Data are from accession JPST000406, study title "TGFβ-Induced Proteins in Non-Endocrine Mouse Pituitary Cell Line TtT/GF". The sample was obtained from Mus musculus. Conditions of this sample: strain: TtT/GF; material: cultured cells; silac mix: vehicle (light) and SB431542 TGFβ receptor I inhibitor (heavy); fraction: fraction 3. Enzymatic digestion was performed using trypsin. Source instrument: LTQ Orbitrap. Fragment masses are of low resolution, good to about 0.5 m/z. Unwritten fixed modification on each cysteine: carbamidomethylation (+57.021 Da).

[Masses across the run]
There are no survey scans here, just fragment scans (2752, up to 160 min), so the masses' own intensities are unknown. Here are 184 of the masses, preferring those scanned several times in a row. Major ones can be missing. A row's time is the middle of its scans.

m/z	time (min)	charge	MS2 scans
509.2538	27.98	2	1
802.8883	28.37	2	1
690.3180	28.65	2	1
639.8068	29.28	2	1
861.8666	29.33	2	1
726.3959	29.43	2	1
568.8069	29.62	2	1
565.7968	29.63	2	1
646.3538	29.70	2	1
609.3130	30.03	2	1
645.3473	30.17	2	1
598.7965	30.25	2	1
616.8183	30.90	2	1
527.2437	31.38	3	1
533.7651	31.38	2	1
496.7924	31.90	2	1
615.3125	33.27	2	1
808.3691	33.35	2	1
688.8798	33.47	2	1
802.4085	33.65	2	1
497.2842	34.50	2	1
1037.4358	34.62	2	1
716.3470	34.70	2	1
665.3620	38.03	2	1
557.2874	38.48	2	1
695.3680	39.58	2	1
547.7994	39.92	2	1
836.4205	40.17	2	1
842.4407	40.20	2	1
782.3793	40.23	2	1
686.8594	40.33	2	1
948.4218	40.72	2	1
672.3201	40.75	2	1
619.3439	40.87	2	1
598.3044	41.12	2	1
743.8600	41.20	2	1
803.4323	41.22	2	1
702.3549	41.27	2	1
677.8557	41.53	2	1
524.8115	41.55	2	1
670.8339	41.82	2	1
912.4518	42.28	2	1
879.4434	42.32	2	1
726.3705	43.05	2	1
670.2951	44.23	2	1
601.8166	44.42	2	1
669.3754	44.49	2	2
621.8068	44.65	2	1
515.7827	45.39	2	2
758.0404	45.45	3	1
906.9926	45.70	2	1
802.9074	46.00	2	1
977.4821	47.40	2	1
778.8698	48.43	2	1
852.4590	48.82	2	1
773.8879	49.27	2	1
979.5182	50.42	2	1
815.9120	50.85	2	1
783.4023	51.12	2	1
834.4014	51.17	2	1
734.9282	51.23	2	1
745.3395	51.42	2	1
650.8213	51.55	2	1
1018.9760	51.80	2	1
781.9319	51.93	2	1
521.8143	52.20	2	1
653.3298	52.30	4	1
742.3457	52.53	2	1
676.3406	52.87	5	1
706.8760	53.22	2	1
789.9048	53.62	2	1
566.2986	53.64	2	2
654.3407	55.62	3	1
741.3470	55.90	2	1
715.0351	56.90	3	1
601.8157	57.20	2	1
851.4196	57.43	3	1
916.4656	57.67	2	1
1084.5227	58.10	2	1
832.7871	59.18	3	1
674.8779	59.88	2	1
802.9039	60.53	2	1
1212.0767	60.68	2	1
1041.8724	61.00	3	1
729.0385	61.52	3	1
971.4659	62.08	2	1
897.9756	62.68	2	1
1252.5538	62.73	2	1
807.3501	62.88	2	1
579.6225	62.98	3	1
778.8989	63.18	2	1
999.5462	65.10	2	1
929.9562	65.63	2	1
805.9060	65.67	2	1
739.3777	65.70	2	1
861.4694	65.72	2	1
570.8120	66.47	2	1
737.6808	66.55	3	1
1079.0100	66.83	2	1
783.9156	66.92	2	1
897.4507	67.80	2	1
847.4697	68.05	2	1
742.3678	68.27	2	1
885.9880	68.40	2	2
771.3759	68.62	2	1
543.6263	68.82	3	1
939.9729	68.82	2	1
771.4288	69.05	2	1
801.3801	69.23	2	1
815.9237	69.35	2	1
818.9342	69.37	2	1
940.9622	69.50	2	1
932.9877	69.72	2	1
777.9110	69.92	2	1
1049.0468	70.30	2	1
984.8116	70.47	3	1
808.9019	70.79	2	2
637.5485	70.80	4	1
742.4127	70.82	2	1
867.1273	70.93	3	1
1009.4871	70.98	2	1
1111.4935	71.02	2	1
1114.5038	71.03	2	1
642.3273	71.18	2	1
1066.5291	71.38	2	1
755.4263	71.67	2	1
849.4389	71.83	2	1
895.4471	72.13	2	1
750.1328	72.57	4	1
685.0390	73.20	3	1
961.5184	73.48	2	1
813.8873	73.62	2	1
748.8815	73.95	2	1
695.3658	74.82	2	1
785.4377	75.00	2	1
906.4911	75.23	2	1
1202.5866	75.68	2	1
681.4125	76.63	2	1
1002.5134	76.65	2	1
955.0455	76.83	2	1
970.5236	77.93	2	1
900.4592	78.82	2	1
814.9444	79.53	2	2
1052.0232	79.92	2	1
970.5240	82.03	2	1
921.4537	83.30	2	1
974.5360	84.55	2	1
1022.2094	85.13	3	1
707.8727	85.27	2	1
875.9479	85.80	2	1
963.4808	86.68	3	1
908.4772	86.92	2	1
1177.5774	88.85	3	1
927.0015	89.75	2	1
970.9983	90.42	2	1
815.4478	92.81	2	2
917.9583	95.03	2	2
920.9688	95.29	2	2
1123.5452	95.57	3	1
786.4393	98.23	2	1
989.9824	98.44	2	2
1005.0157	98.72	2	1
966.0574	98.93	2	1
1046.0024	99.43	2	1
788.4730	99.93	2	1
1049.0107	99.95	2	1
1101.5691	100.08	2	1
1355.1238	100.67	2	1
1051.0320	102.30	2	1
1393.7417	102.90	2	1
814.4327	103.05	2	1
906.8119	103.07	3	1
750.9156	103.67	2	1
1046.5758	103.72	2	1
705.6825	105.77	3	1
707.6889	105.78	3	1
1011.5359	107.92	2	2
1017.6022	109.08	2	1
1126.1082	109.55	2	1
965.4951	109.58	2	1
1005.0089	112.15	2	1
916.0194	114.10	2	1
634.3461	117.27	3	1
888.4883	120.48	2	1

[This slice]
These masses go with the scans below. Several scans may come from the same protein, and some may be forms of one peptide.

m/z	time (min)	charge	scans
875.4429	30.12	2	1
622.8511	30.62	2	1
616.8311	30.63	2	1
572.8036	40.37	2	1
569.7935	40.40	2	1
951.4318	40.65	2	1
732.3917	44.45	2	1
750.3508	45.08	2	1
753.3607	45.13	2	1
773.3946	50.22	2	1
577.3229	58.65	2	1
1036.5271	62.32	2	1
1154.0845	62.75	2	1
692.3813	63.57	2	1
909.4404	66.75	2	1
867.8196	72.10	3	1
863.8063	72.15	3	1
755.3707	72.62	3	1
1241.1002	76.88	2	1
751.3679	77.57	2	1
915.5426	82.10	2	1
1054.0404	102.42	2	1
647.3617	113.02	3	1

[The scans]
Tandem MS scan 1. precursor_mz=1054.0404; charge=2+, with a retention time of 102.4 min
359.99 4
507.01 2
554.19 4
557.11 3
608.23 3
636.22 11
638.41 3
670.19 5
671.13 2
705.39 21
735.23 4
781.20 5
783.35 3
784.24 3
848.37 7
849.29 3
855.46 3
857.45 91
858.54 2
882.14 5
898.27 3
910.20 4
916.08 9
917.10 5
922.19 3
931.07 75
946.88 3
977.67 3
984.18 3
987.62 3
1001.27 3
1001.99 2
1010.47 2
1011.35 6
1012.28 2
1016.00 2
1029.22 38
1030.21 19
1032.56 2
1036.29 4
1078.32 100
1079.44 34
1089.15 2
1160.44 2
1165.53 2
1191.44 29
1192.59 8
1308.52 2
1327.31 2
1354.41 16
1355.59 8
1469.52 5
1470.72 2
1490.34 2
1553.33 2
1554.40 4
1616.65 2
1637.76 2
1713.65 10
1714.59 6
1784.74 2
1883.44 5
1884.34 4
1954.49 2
Peak assignments: y5 (554.19), y6-NH3 (636.22), y7 (781.20), y15(2+) (857.45), b7-H2O (898.27), y8 (910.20), b7 (916.08), b7 M+1 (917.10), y16(2+) (931.07), a8 (1001.27), b8-H2O (1011.35), b8 (1029.22), b8 M+1 (1030.21), y10 (1078.32), y10 M+1 (1079.44), y11 (1191.44), y11 M+1 (1192.59), y12 (1354.41), y12 M+1 (1355.59), y13 (1469.52), y15 (1713.65), y15 M+1 (1714.59)
Proposed sequence: FVFPFDYLPAEQVCAVAK[Label:13C(6)] [very strong]
Source protein: Dysferlin (Dysf, Q9ESD7)

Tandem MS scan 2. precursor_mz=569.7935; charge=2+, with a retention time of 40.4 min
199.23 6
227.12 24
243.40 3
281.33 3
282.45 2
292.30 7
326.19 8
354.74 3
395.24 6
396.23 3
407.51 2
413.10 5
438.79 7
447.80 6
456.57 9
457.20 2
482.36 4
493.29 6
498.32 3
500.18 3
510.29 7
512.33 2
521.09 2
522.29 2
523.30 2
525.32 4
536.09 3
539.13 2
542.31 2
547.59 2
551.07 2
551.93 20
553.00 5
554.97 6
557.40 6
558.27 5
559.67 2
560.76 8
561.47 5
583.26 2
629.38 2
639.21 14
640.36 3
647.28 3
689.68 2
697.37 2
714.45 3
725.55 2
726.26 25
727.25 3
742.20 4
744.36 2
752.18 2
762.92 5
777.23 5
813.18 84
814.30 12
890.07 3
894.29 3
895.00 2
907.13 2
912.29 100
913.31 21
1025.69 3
Peak assignments: a2 (199.23), b2 (227.12), b3 (326.19), b4 (413.10), y8(2+) (456.57), b5-H2O (482.36), b5 (500.18), y4 (510.29), parent-H2O(2+) (560.76), b6 (629.38), y5 (639.21), y5 M+1 (640.36), y6 (726.26), y6 M+1 (727.25), b7 (744.36), y7 (813.18), y7 M+1 (814.30), y8-H2O (894.29), y8 (912.29), y8 M+1 (913.31)
Proposed sequence: LLVSSEDYGR [very strong]
Source protein: Spectrin alpha chain, non-erythrocytic 1 (Sptan1, P16546)

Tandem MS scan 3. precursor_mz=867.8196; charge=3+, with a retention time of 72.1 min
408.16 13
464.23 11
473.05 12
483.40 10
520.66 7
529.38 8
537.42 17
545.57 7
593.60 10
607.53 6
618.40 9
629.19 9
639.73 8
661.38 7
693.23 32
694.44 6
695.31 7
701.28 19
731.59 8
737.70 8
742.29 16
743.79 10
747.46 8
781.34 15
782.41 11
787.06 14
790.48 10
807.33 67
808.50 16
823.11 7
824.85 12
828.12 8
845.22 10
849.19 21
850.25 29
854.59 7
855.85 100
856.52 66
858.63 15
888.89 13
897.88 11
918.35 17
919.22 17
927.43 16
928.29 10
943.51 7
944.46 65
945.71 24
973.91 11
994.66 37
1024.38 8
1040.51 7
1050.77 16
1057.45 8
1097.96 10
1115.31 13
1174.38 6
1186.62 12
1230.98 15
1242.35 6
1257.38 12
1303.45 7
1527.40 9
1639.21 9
Peak assignments: y3 (408.16), y9(2+) (529.38), y4 (537.42), y11(2+) (629.19), y6 (693.23), y18(3+) (701.28), y13(2+) (742.29), y20(3+) (787.06), y7 (807.33), y7 M+1 (808.50), y21(3+) (824.85), y15-H2O(2+) (854.59), b15-H2O(2+) (888.89), b15(2+) (897.88), y16(2+) or y8-NH3 (927.43), y8 (944.46), y17(2+) (994.66), y9-NH3 (1040.51), y9 (1057.45), b19(2+) (1097.96), y10 (1186.62)
Proposed sequence: EIEELK[Label:13C(6)]QELILAEIHNGVEQVR[Label:13C(6)] [very strong]
Source protein: Aminoacyl tRNA synthase complex-interacting multifunctional protein 1 (Aimp1, P31230)

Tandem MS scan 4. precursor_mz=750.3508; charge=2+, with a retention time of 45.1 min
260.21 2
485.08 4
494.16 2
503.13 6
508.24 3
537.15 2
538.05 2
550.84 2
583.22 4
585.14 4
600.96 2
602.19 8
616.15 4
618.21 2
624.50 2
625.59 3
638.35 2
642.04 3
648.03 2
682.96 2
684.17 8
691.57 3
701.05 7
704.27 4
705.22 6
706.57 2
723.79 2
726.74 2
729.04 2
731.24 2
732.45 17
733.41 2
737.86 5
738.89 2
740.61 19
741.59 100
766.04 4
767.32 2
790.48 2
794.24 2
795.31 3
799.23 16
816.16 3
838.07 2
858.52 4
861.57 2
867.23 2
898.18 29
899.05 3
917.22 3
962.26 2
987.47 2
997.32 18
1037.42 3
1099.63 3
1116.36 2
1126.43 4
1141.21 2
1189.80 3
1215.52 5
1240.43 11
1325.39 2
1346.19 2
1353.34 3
Peak assignments: b4-H2O (485.08), b4 (503.13), y4 (583.22), b5-NH3 (585.14), b5 (602.19), parent-H2O(2+) (741.59), y6 (799.23), b7 (816.16), y7 (898.18), y7 M+1 (899.05), b8 (917.22), y8 (997.32), y9 (1126.43), y10 (1240.43), a11 (1325.39), b11 (1353.34)
Proposed sequence: VCNEVVDTCLYK [very strong]
Source protein: Protein phosphatase 1A (Ppm1a, P49443)

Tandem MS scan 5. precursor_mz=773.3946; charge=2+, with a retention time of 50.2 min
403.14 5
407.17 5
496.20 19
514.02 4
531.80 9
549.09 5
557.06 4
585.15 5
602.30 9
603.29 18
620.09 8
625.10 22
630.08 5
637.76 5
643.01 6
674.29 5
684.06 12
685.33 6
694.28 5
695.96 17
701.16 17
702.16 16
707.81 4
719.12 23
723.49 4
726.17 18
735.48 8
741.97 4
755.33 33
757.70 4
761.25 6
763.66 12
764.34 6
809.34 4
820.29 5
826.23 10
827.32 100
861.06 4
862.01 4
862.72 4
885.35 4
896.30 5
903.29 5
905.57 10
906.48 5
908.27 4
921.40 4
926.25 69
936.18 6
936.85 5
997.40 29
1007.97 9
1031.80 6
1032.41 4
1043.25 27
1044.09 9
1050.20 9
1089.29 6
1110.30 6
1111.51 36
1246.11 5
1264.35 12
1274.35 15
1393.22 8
Peak assignments: a4 (407.17), y4 (496.20), b5 (549.09), b6-H2O (602.30), b6 (620.09), y5 (625.10), y11(2+) (637.76), y12(2+) (694.28), b7-H2O (701.16), b7 (719.12), y6 (726.17), parent-H2O(2+) (764.34), y7-H2O (809.34), b8 (820.29), y7 (827.32), b9-H2O (903.29), y8-H2O (908.27), b9 (921.40), y8 (926.25), y9 (997.40), b10-H2O (1032.41), b10 (1050.20), y10 (1111.51), b12 (1264.35), y11 (1274.35)
Proposed sequence: ASLYNAVTTEDVEK[Label:13C(6)] [very strong]
Source protein: Phosphoserine aminotransferase (Psat1, Q99K85)

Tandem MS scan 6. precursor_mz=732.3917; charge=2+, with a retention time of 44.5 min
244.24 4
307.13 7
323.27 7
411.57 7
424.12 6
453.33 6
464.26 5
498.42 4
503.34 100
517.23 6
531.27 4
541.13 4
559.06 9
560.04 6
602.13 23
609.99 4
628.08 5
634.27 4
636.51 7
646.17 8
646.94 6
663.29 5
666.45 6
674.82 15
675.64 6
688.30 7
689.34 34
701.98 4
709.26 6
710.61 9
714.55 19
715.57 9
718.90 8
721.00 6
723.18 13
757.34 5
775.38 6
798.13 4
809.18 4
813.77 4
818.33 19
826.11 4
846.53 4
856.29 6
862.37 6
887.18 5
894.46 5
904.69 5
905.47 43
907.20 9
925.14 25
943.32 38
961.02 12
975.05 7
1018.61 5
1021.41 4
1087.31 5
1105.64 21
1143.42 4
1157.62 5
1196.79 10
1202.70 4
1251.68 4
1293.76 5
Peak assignments: y3 (307.13), y9(2+) (453.33), y5 (503.34), a6 (531.27), b6-H2O (541.13), b6 (559.06), y6 (602.13), b7-H2O (628.08), b7 (646.17), y7 (689.34), parent-H2O(2+) (723.18), b8-H2O (757.34), b8 (775.38), y8 (818.33), b9 (862.37), y9 (905.47), b10-H2O (943.32), y10 (1018.61), y11 (1105.64), b12 (1157.62)
Proposed sequence: SAAESISESVPVGPK[Label:13C(6)] [very strong]
Source protein: Ubiquitin carboxyl-terminal hydrolase 5 (Usp5, P56399)

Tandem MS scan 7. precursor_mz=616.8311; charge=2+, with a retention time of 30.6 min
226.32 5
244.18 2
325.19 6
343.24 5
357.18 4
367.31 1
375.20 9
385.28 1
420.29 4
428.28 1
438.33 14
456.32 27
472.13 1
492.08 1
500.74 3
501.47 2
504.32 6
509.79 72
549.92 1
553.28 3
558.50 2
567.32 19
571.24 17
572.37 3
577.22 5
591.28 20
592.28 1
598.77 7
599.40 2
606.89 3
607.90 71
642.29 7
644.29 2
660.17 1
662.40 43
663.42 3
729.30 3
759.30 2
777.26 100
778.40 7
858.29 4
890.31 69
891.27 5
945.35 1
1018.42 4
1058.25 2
Peak assignments: b3-H2O (325.19), b3 (343.24), y3-H2O (357.18), y3 (375.20), b4-H2O (438.33), b4 (456.32), y4 (504.32), y9(2+) (509.79), b5-H2O (553.28), y10(2+) (567.32), b5 (571.24), b5 M+1 (572.37), y5 (591.28), y5 M+1 (592.28), parent-H2O(2+) (607.90), b6 (642.29), y6 (662.40), y6 M+1 (663.42), b7 (729.30), y7-H2O (759.30), y7 (777.26), y7 M+1 (778.40), b8 (858.29), y8 (890.31), y8 M+1 (891.27), y9 (1018.42)
Proposed sequence: VDKLDASESLR [very strong]
Source protein: Clathrin heavy chain 1 (Cltc, Q68FD5)

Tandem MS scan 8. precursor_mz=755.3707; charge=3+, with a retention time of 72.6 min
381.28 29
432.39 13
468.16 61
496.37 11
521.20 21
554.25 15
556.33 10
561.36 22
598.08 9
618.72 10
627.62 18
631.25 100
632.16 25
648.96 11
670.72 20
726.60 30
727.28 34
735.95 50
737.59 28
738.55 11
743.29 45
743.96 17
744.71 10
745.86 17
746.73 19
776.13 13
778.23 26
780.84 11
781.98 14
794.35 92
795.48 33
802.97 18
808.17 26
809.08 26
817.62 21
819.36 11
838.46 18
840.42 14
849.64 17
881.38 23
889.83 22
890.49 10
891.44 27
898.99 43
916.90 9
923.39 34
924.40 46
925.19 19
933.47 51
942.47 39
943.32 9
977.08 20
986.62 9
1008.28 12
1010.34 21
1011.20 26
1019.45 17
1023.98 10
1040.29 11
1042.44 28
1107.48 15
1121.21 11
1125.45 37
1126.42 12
Peak assignments: y3 (381.28), y4 (468.16), b9(2+) (521.20), y5 (631.25), y5 M+1 (632.16), b13(2+) (735.95), y6 (794.35), y6 M+1 (795.48), b15(2+) (898.99), y7 (923.39), b16-H2O(2+) (933.47), b16(2+) (942.47), y8 (1010.34), y17(2+) (1019.45), b18(2+) (1042.44), y9 (1125.45), y9 M+1 (1126.42)
Proposed sequence: LITLHDMESVDSEYYSSLR[Label:13C(6)] [very strong]
Source protein: E3 ubiquitin-protein ligase NEDD4 (Nedd4, P46935)

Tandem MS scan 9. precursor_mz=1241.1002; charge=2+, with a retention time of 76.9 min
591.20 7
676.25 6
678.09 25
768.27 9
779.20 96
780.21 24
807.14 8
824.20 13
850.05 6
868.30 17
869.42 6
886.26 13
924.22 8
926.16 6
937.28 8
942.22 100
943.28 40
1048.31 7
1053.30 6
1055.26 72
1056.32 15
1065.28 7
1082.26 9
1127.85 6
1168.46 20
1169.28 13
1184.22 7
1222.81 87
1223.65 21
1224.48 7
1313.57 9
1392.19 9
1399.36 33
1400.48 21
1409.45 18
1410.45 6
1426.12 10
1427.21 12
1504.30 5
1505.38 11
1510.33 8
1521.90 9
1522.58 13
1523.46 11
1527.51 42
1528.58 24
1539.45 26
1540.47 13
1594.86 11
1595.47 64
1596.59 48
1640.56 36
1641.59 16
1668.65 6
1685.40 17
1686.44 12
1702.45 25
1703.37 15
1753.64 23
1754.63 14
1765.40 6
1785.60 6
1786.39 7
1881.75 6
Peak assignments: y5 (591.20), y6 (678.09), y7 (779.20), y7 M+1 (780.21), b8-NH3 (824.20), y15-H2O(2+) (868.30), y8-H2O (924.22), a9 (926.16), b9-NH3 (937.28), y8 (942.22), y8 M+1 (943.28), y9 (1055.26), y9 M+1 (1056.32), b10-NH3 (1065.28), b10 (1082.26), y20(2+) (1127.85), y10 (1168.46), y10 M+1 (1169.28), y21(2+) (1184.22), y12 (1399.36), y12 M+1 (1400.48), b13-NH3 (1409.45), b13-NH3 M+1 (1410.45), y13-NH3 (1510.33), b14-NH3 (1522.58), b14-NH3 M+1 (1523.46), y13 (1527.51), y13 M+1 (1528.58), b14 (1539.45), b14 M+1 (1540.47), y14 (1640.56), y14 M+1 (1641.59), y15 (1753.64), y15 M+1 (1754.63), b16-H2O (1785.60), y17 (1881.75)
Proposed sequence: LNEENGALLQCALLYTSCAGQR [very strong]
Source protein: SEC24 homolog C, COPII coat complex component (Sec24c, G3X972)

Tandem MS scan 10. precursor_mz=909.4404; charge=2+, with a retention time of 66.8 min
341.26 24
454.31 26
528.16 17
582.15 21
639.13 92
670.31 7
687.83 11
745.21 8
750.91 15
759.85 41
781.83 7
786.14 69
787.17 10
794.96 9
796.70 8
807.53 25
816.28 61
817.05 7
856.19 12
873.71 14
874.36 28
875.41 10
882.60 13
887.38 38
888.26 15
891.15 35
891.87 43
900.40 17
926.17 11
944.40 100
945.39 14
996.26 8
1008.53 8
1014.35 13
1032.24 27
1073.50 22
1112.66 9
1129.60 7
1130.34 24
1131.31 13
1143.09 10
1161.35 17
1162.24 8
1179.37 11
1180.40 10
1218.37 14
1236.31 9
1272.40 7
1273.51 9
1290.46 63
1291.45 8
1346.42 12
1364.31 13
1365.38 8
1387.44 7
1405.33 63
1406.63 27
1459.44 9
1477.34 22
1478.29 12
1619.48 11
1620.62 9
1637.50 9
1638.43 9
Peak assignments: y2 (341.26), y3 (454.31), b5 (528.16), y4 (582.15), y5 (639.13), b6-H2O (670.31), b7 (745.21), y13(2+) (759.85), y6 (786.14), y6 M+1 (787.17), y14(2+) (816.28), b8-H2O (856.19), b8 (874.36), b8 M+1 (875.41), y7 (887.38), y7 M+1 (888.26), parent-H2O(2+) (900.40), y8 (944.40), y8 M+1 (945.39), b10-H2O (1014.35), b10 (1032.24), y9 (1073.50), y10 (1130.34), y10 M+1 (1131.31), b11-H2O (1161.35), b11-H2O M+1 (1162.24), b11 (1179.37), b11 M+1 (1180.40), b12-H2O (1218.37), b12 (1236.31), y11-H2O (1272.40), y11-NH3 (1273.51), y11 (1290.46), y11 M+1 (1291.45), b13-H2O (1346.42), b13 (1364.31), b13 M+1 (1365.38), y12-H2O (1387.44), y12 (1405.33), b14-H2O (1459.44), b15-H2O (1619.48), b15 (1637.50), b15 M+1 (1638.43)
Proposed sequence: SVLLDCGEGTFGQLCR[Label:13C(6)] [very strong]
Source protein: Zinc phosphodiesterase ELAC protein 2 (Elac2, Q80Y81)

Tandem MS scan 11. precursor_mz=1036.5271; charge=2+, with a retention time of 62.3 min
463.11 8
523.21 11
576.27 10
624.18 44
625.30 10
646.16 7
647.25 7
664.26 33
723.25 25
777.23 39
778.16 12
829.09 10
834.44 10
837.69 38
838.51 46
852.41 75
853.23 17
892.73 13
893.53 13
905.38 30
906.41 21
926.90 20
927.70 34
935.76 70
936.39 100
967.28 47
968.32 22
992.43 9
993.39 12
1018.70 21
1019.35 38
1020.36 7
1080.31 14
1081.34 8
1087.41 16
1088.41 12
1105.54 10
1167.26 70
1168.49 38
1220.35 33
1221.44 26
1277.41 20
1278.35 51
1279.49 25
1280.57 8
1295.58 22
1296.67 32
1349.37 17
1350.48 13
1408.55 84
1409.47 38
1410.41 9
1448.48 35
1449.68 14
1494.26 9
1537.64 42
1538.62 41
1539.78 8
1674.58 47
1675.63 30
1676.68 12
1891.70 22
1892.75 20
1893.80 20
Peak assignments: y4 (523.21), y5 (624.18), y5 M+1 (625.30), b6-H2O (646.16), b6-NH3 (647.25), b6 (664.26), y6 (723.25), b7 (777.23), b7 M+1 (778.16), y14(2+) (837.69), y7 (852.41), y7 M+1 (853.23), b8 (905.38), b8 M+1 (906.41), y16-H2O(2+) (926.90), y16(2+) (936.39), y8 (967.28), y8 M+1 (968.32), b9 (992.43), y17(2+) (993.39), y9 (1080.31), y9 M+1 (1081.34), b10-H2O (1087.41), b10 (1105.54), y10 (1167.26), b11 (1220.35), b11 M+1 (1221.44), y11-H2O (1277.41), y11 (1295.58), b12 (1349.37), b12 M+1 (1350.48), y12 (1408.55), y12 M+1 (1409.47), b13 (1448.48), b13 M+1 (1449.68), y13 (1537.64), y13 M+1 (1538.62), y14 (1674.58), y14 M+1 (1675.63), b17 (1891.70), b17 M+1 (1892.75)
Proposed sequence: SNPVHEIQSLDEVTNLDR[Label:13C(6)] [very strong]
Source protein: Endoplasmic reticulum resident protein 44 (Erp44, Q9D1Q6)

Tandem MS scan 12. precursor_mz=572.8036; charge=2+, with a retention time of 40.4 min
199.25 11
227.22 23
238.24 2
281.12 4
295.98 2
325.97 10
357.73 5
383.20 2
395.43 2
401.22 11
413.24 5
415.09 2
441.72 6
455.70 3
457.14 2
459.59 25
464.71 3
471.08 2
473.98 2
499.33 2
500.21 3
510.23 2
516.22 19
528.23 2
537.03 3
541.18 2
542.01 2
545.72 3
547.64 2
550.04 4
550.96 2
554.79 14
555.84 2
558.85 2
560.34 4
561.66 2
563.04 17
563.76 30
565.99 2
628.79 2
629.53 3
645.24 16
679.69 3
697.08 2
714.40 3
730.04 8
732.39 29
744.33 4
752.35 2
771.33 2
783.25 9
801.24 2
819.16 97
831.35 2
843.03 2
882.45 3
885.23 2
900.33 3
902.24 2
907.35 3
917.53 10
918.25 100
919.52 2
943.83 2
Compared with scan 2, the neutral mass is about 6.02 Da heavier. The peaks in common include that scan's b2, b3, b4, b5 and b7. Moved by the same mass: that scan's y4 to 516.22, y5 to 645.24, y6 to 732.39, y7 to 819.16, y8 to 918.25.
Peak assignments: a2 (199.25), b2 (227.22), y2 (238.24), b3 (325.97), y3 (401.22), b4 (413.24), y8(2+) (459.59), b5 (500.21), y4 (516.22), parent-H2O(2+) (563.76), y5 (645.24), y6-H2O (714.40), y6 (732.39), b7 (744.33), y7-H2O (801.24), y7 (819.16), y8-H2O (900.33), b8 (907.35), y8 (918.25)
Proposed sequence: LLVSSEDYGR[Label:13C(6)] [very strong]
Source protein: Spectrin alpha chain, non-erythrocytic 1 (Sptan1, P16546)

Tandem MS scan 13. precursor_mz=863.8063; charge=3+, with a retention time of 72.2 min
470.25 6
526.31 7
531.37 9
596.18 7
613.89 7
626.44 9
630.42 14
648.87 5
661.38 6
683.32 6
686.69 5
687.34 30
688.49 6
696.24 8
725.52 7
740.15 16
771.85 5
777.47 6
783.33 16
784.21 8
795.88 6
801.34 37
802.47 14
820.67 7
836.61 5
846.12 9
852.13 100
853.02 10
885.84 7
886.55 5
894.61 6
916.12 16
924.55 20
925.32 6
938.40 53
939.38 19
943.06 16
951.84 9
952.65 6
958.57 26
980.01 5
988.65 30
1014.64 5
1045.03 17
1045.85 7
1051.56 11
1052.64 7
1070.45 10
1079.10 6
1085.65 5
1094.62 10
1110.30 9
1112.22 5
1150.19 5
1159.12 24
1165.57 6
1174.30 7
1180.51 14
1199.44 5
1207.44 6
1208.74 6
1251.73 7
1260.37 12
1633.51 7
Peak assignments: y9(2+) (526.31), y4 (531.37), b5-H2O (596.18), y11(2+) (626.44), y5 (630.42), y12(2+) (683.32), y6 (687.34), y6 M+1 (688.49), y19(3+) (740.15), y7-H2O or y20(3+) (783.33), y14(2+) (795.88), y7 (801.34), y7 M+1 (802.47), y16(2+) (924.55), y8 (938.40), y8 M+1 (939.38), b16-H2O(2+) (943.06), b16(2+) (951.84), y17(2+) (988.65), y18(2+) (1045.03), y9 (1051.56), y9 M+1 (1052.64), b19-H2O(2+) (1085.65), b19(2+) or b9-H2O (1094.62), y20(2+) (1174.30), y10 (1180.51), y11 (1251.73)
Proposed sequence: EIEELKQELILAEIHNGVEQVR [very strong]
Source protein: Aminoacyl tRNA synthase complex-interacting multifunctional protein 1 (Aimp1, P31230)

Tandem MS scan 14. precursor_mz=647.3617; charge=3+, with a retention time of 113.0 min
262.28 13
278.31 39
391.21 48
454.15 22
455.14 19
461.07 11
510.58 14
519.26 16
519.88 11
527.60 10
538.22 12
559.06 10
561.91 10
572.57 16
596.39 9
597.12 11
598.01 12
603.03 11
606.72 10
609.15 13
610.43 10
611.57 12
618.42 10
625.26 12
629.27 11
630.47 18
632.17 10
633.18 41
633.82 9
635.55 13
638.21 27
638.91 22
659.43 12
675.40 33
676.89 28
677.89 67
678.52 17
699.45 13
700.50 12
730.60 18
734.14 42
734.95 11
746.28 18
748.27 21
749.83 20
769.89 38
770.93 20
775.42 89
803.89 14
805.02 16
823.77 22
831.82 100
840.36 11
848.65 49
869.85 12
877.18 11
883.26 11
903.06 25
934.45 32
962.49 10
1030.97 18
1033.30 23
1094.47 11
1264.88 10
Peak assignments: y2 (278.31), y3 (391.21), y9(2+) (519.26), b10(2+) (598.01), y5 (618.42), y11(2+) (625.26), b11(2+) (633.18), y6 (675.40), y7 (746.28), b14(2+) (775.42), b15(2+) (831.82)
Proposed sequence: VADLYELVQYAGNIIPR[Label:13C(6)] [very strong]
Source protein: Vacuolar protein sorting-associated protein 35 (Vps35, Q9EQH3)

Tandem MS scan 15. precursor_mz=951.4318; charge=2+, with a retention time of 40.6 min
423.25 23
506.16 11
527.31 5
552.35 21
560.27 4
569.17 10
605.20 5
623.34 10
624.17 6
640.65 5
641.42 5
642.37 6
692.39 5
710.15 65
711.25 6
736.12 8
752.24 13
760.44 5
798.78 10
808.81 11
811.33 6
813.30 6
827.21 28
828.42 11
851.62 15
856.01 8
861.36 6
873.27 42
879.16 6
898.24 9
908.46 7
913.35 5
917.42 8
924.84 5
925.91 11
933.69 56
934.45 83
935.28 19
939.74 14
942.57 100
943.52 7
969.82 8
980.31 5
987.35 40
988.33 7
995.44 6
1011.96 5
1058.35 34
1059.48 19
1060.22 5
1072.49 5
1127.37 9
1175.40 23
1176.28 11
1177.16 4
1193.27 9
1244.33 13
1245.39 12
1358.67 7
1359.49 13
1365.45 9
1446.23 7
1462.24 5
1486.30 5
Peak assignments: y3 (423.25), y4 (552.35), y5-H2O (605.20), y5 (623.34), y6 (710.15), y6 M+1 (711.25), b7-NH3 (827.21), y14(2+) (851.62), y7 (873.27), b8-NH3 (898.24), parent-H2O(2+) (942.57), y8 (987.35), y8 M+1 (988.33), y9 (1058.35), y9 M+1 (1059.48), b10-NH3 (1175.40), b10-NH3 M+1 (1176.28), y10 (1244.33), y10 M+1 (1245.39), y11 (1358.67)
Proposed sequence: QASEQNWANYSAEQNR[Label:13C(6)] [very strong]
Source protein: Gap junction alpha-1 protein (Gja1, P23242)

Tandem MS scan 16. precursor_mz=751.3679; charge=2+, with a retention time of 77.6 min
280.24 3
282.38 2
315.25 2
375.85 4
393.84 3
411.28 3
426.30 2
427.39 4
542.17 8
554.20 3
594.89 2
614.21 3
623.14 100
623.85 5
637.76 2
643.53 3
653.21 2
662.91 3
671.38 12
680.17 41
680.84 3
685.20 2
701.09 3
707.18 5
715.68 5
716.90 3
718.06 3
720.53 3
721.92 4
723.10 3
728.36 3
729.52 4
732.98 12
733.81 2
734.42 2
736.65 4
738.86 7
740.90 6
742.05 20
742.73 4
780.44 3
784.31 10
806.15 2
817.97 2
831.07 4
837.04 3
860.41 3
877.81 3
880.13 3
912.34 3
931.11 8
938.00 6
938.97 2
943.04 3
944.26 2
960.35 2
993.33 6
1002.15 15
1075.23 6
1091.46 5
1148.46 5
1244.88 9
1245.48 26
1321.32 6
Peak assignments: y2 (280.24), y4 (542.17), b6-NH3 (554.20), y10(2+) (623.14), y5-H2O (653.21), y5 or y11-H2O(2+) (671.38), y11(2+) (680.17), b7-NH3 (701.09), parent-H2O(2+) (742.05), y6 (784.31), b9 (960.35), y8 (1091.46), y9 (1148.46), y10 (1245.48)
Proposed sequence: AANPGCFLEDFVR[Label:13C(6)] [very strong]
Source protein: Rab3 GTPase-activating protein catalytic subunit (Rab3gap1, Q80UJ7)

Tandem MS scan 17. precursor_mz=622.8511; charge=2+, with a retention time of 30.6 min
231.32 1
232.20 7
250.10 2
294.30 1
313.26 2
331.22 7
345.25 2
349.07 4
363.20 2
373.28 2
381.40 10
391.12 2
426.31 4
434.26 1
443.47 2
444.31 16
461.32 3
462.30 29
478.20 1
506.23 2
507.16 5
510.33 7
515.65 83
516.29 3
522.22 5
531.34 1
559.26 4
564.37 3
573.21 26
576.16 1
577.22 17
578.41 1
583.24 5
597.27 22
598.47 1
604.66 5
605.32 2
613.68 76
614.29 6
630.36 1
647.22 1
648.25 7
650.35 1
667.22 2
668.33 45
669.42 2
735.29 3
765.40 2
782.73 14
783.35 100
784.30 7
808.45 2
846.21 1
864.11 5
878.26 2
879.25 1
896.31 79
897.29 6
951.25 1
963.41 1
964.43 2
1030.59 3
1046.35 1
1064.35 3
Relative to scan 7, this peptide measures about 12.04 Da heavier. Shifted by that mass, divided by the ion's charge: that scan's y9 to 1030.59, y9(2+) to 515.65, y10(2+) to 573.21.
Peak assignments: b3-H2O (331.22), b3 (349.07), y3-H2O (363.20), y3 (381.40), b4-H2O (444.31), b4 (462.30), y4 (510.33), y9(2+) (515.65), b5-H2O (559.26), y10(2+) (573.21), b5 (577.22), b5 M+1 (578.41), y5 (597.27), parent-H2O(2+) (613.68), b6 (648.25), y6 (668.33), y6 M+1 (669.42), b7 (735.29), y7 (783.35), y7 M+1 (784.30), y8 (896.31), y8 M+1 (897.29), y9 (1030.59), b10 (1064.35)
Proposed sequence: VDK[Label:13C(6)]LDASESLR[Label:13C(6)] [very strong]
Source protein: Clathrin heavy chain 1 (Cltc, Q68FD5)

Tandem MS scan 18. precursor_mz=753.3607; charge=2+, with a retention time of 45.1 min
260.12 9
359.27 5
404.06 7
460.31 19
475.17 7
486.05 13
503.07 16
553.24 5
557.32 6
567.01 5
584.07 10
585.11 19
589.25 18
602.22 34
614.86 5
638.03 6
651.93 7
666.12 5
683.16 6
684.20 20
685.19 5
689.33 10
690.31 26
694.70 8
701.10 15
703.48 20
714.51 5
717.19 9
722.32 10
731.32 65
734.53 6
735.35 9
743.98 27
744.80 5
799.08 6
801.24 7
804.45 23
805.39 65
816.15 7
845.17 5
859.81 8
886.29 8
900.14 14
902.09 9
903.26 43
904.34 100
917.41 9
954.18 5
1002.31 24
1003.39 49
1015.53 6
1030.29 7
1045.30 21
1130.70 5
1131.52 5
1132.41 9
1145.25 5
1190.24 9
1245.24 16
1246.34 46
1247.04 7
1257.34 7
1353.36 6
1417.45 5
Against scan 4, this peptide measures about 6.02 Da heavier. Recurring here: scan 4's b4, b5, b7, b8 and b11. Shifted by that mass: that scan's y4 to 589.25, y6 to 805.39, y7 to 904.34, y8 to 1003.39, y9 to 1132.41.
Peak assignments: b2 (260.12), a4 (475.17), b4-NH3 (486.05), b4 (503.07), b5-H2O (584.07), b5-NH3 (585.11), y4 (589.25), b5 (602.22), b6-H2O (683.16), b6-NH3 (684.20), b6-NH3 M+1 (685.19), y5 (690.31), b6 (701.10), b7-NH3 (799.08), y6 (805.39), b7 (816.15), y7-H2O (886.29), b8-NH3 (900.14), y7 (904.34), b8 (917.41), y8 (1003.39), y9 (1132.41), b10 (1190.24), y10 (1246.34), b11 (1353.36)
Proposed sequence: VCNEVVDTCLYK[Label:13C(6)] [very strong]
Source protein: Protein phosphatase 1A (Ppm1a, P49443)

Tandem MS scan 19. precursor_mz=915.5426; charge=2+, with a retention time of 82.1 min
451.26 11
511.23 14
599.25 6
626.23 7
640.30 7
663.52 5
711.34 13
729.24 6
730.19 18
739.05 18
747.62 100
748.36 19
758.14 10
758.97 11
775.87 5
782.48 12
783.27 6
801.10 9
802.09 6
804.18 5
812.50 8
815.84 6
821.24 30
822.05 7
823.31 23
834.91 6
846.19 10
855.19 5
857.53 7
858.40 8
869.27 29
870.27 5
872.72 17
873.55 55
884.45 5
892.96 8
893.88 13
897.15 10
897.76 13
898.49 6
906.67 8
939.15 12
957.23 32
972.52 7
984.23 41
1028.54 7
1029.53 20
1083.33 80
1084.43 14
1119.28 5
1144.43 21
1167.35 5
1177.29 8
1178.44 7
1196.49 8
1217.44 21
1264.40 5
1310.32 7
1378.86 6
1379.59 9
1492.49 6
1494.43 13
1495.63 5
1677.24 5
Peak assignments: y4 (451.26), y6 (663.52), y14(2+) (729.24), b8 (801.10), b8 M+1 (802.09), b9 (858.40), y8 (873.55), parent-H2O(2+) (906.67), b10 (957.23), y9 (972.52), y10 (1029.53), y11 (1144.43), b12 (1167.35), b14 (1379.59)
Proposed sequence: VVSSEALDGVPILVLANK[Label:13C(6)] [strong]
Source protein: ADP-ribosylation factor-related protein 1 (Arfrp1, Q8BXL7)

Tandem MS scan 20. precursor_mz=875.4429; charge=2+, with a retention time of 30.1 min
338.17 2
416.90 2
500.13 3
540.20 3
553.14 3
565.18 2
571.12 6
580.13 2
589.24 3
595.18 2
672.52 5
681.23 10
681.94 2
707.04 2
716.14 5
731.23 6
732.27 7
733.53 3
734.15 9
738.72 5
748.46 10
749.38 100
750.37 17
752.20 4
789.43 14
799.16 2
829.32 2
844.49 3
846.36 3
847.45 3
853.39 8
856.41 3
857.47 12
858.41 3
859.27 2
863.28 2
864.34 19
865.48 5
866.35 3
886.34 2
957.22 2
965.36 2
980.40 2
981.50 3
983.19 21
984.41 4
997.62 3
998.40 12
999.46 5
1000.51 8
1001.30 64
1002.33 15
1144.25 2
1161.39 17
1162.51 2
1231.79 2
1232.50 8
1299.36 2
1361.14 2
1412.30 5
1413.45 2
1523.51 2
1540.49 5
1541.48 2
Peak assignments: y3 (338.17), b5-H2O (500.13), y5 (565.18), b6-H2O (571.12), b6 (589.24), y12(2+) (681.23), y7-H2O (731.23), y7-NH3 (732.27), b7-H2O (734.15), y13(2+) (738.72), y7 (749.38), y7 M+1 (750.37), b7 (752.20), y14(2+) (789.43), y8-H2O (846.36), y8 (864.34), y8 M+1 (865.48), b8 (886.34), y9-H2O (980.40), y9-NH3 (981.50), b9-H2O (983.19), y9 (998.40), y9 M+1 (999.46), b9 (1001.30), b9 M+1 (1002.33), y10 (1161.39), y10 M+1 (1162.51), y11 (1232.50), b12 (1299.36), b14-NH3 (1523.51), b14 (1540.49), b14 M+1 (1541.48)
Proposed sequence: TATDEAYK[Label:13C(6)]DPSNLQGK[Label:13C(6)] [very strong]
Source protein: Spectrin alpha chain, non-erythrocytic 1 (Sptan1, P16546)

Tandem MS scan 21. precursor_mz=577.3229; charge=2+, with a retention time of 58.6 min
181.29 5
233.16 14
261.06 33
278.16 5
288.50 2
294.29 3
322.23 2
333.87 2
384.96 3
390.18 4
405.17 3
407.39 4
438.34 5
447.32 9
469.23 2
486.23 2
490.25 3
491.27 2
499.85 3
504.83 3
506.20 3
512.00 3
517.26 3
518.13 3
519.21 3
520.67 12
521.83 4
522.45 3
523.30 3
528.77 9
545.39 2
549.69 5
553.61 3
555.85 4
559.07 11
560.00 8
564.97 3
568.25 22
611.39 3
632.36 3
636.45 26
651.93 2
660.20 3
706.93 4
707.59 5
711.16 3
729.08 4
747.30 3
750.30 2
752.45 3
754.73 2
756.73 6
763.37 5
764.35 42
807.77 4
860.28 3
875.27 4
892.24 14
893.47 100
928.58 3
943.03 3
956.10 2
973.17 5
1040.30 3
Peak assignments: y1 (181.29), a2 (233.16), b2 (261.06), y2 (294.29), y3 (407.39), b4 (447.32), y9(2+) (520.67), y4 (522.45), parent-H2O(2+) (568.25), b6 (632.36), y5 (636.45), y6 (707.59), y7 (764.35), y8 (893.47)
Proposed sequence: IFEGANDILR[Label:13C(6)] [very strong]
Source protein: Very long-chain specific acyl-CoA dehydrogenase, mitochondrial (Acadvl, P50544)

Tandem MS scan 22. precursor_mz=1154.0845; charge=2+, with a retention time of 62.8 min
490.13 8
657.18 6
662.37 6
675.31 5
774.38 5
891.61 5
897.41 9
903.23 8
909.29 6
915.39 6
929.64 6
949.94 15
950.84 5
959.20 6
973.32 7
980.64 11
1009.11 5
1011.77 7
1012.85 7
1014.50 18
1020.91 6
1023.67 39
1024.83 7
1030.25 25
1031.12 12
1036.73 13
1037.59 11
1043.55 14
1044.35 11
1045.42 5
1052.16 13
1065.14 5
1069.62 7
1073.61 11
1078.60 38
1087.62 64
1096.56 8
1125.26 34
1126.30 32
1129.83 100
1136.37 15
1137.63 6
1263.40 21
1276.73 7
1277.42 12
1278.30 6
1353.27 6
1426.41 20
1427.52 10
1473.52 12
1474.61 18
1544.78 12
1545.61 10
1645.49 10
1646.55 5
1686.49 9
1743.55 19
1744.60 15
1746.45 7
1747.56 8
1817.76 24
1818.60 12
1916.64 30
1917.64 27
Peak assignments: y5 (490.13), b17(2+) (909.29), y10-H2O (915.39), y19(2+) (980.64), b19(2+) (1023.67), y11 (1030.25), y11 M+1 (1031.12), y20(2+) (1036.73), b20(2+) (1052.16), b21(2+) (1087.62), b10-H2O (1125.26), y13 (1263.40), b11 (1277.42), b11 M+1 (1278.30), y14 (1426.41), y14 M+1 (1427.52), b13 (1473.52), b14 (1544.78), b14 M+1 (1545.61), b15 (1645.49), b15 M+1 (1646.55), y16 (1686.49), y17 (1743.55), y17 M+1 (1744.60), b16 (1746.45), b16 M+1 (1747.56), b17 (1817.76), b17 M+1 (1818.60), b18 (1916.64), b18 M+1 (1917.64)
Proposed sequence: AYLSEGPYYVK[Label:13C(6)]PVATTAVEGAD [very strong]
Source protein: 26S proteasome non-ATPase regulatory subunit 5 (Psmd5, Q8BJY1)

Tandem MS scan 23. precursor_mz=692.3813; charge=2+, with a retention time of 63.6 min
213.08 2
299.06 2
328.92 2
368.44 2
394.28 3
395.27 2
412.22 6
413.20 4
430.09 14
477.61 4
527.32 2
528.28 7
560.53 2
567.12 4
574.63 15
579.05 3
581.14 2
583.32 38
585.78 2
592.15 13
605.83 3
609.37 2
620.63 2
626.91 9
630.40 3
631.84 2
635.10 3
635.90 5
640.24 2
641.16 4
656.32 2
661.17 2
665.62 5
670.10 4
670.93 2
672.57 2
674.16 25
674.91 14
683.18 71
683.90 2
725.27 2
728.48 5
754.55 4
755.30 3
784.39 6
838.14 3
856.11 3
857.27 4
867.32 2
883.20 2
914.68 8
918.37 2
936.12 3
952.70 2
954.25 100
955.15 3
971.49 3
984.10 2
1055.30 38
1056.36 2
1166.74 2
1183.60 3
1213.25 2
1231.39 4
Peak assignments: b4-H2O (412.22), b4 (430.09), y8(2+) (477.61), y10-H2O(2+) (583.32), y10(2+) (592.15), y11-H2O(2+) (626.91), y11(2+) (635.90), y5 (641.16), b6 (656.32), parent-H2O(2+) (683.18), b8-H2O (838.14), b8 (856.11), y7 (857.27), y8 (954.25), y8 M+1 (955.15), b9 (971.49), y9 (1055.30), y9 M+1 (1056.36), y10 (1183.60), b11 (1231.39)
Proposed sequence: LSQTPESLDFLK[Label:13C(6)] [very strong]
Source protein: Unconventional myosin-Ie (Myo1e, E9Q634)

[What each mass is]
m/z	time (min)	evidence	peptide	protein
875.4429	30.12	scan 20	TATDEAYK[Label:13C(6)]DPSNLQGK[Label:13C(6)]	Sptan1
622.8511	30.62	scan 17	VDK[Label:13C(6)]LDASESLR[Label:13C(6)]	Cltc
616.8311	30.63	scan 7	VDKLDASESLR	Cltc
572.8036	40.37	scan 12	LLVSSEDYGR[Label:13C(6)]	Sptan1
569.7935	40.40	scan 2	LLVSSEDYGR	Sptan1
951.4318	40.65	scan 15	QASEQNWANYSAEQNR[Label:13C(6)]	Gja1
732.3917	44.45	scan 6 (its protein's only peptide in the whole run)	SAAESISESVPVGPK[Label:13C(6)]	Usp5 (rests on one peptide)
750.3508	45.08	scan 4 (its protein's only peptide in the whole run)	VCNEVVDTCLYK	Ppm1a (rests on one peptide)
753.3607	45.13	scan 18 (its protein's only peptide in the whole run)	VCNEVVDTCLYK[Label:13C(6)]	Ppm1a (rests on one peptide)
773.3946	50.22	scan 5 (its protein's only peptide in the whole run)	ASLYNAVTTEDVEK[Label:13C(6)]	Psat1 (rests on one peptide)
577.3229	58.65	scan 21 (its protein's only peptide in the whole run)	IFEGANDILR[Label:13C(6)]	Acadvl (rests on one peptide)
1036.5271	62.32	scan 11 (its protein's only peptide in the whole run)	SNPVHEIQSLDEVTNLDR[Label:13C(6)]	Erp44 (rests on one peptide)
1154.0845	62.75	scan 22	AYLSEGPYYVK[Label:13C(6)]PVATTAVEGAD	Psmd5
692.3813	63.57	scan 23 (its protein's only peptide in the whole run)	LSQTPESLDFLK[Label:13C(6)]	Myo1e (rests on one peptide)
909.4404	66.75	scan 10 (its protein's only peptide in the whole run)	SVLLDCGEGTFGQLCR[Label:13C(6)]	Elac2 (rests on one peptide)
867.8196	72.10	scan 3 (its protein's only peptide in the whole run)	EIEELK[Label:13C(6)]QELILAEIHNGVEQVR[Label:13C(6)]	Aimp1 (rests on one peptide)
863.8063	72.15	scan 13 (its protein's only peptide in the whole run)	EIEELKQELILAEIHNGVEQVR	Aimp1 (rests on one peptide)
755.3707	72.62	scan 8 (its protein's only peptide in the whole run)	LITLHDMESVDSEYYSSLR[Label:13C(6)]	Nedd4 (rests on one peptide)
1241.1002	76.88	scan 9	LNEENGALLQCALLYTSCAGQR	Sec24c
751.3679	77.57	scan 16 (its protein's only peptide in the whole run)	AANPGCFLEDFVR[Label:13C(6)]	Rab3gap1 (rests on one peptide)
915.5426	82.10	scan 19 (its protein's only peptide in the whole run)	VVSSEALDGVPILVLANK[Label:13C(6)]	Arfrp1 (rests on one peptide)
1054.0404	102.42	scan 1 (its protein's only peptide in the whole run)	FVFPFDYLPAEQVCAVAK[Label:13C(6)]	Dysf (rests on one peptide)
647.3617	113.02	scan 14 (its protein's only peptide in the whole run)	VADLYELVQYAGNIIPR[Label:13C(6)]	Vps35 (rests on one peptide)

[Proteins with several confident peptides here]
- Scans 2, 12 and 20: 2 peptides of Spectrin alpha chain, non-erythrocytic 1 (Sptan1, P16546). These scans cover residues 595-610 and 1785-1794 of its 2472 residues.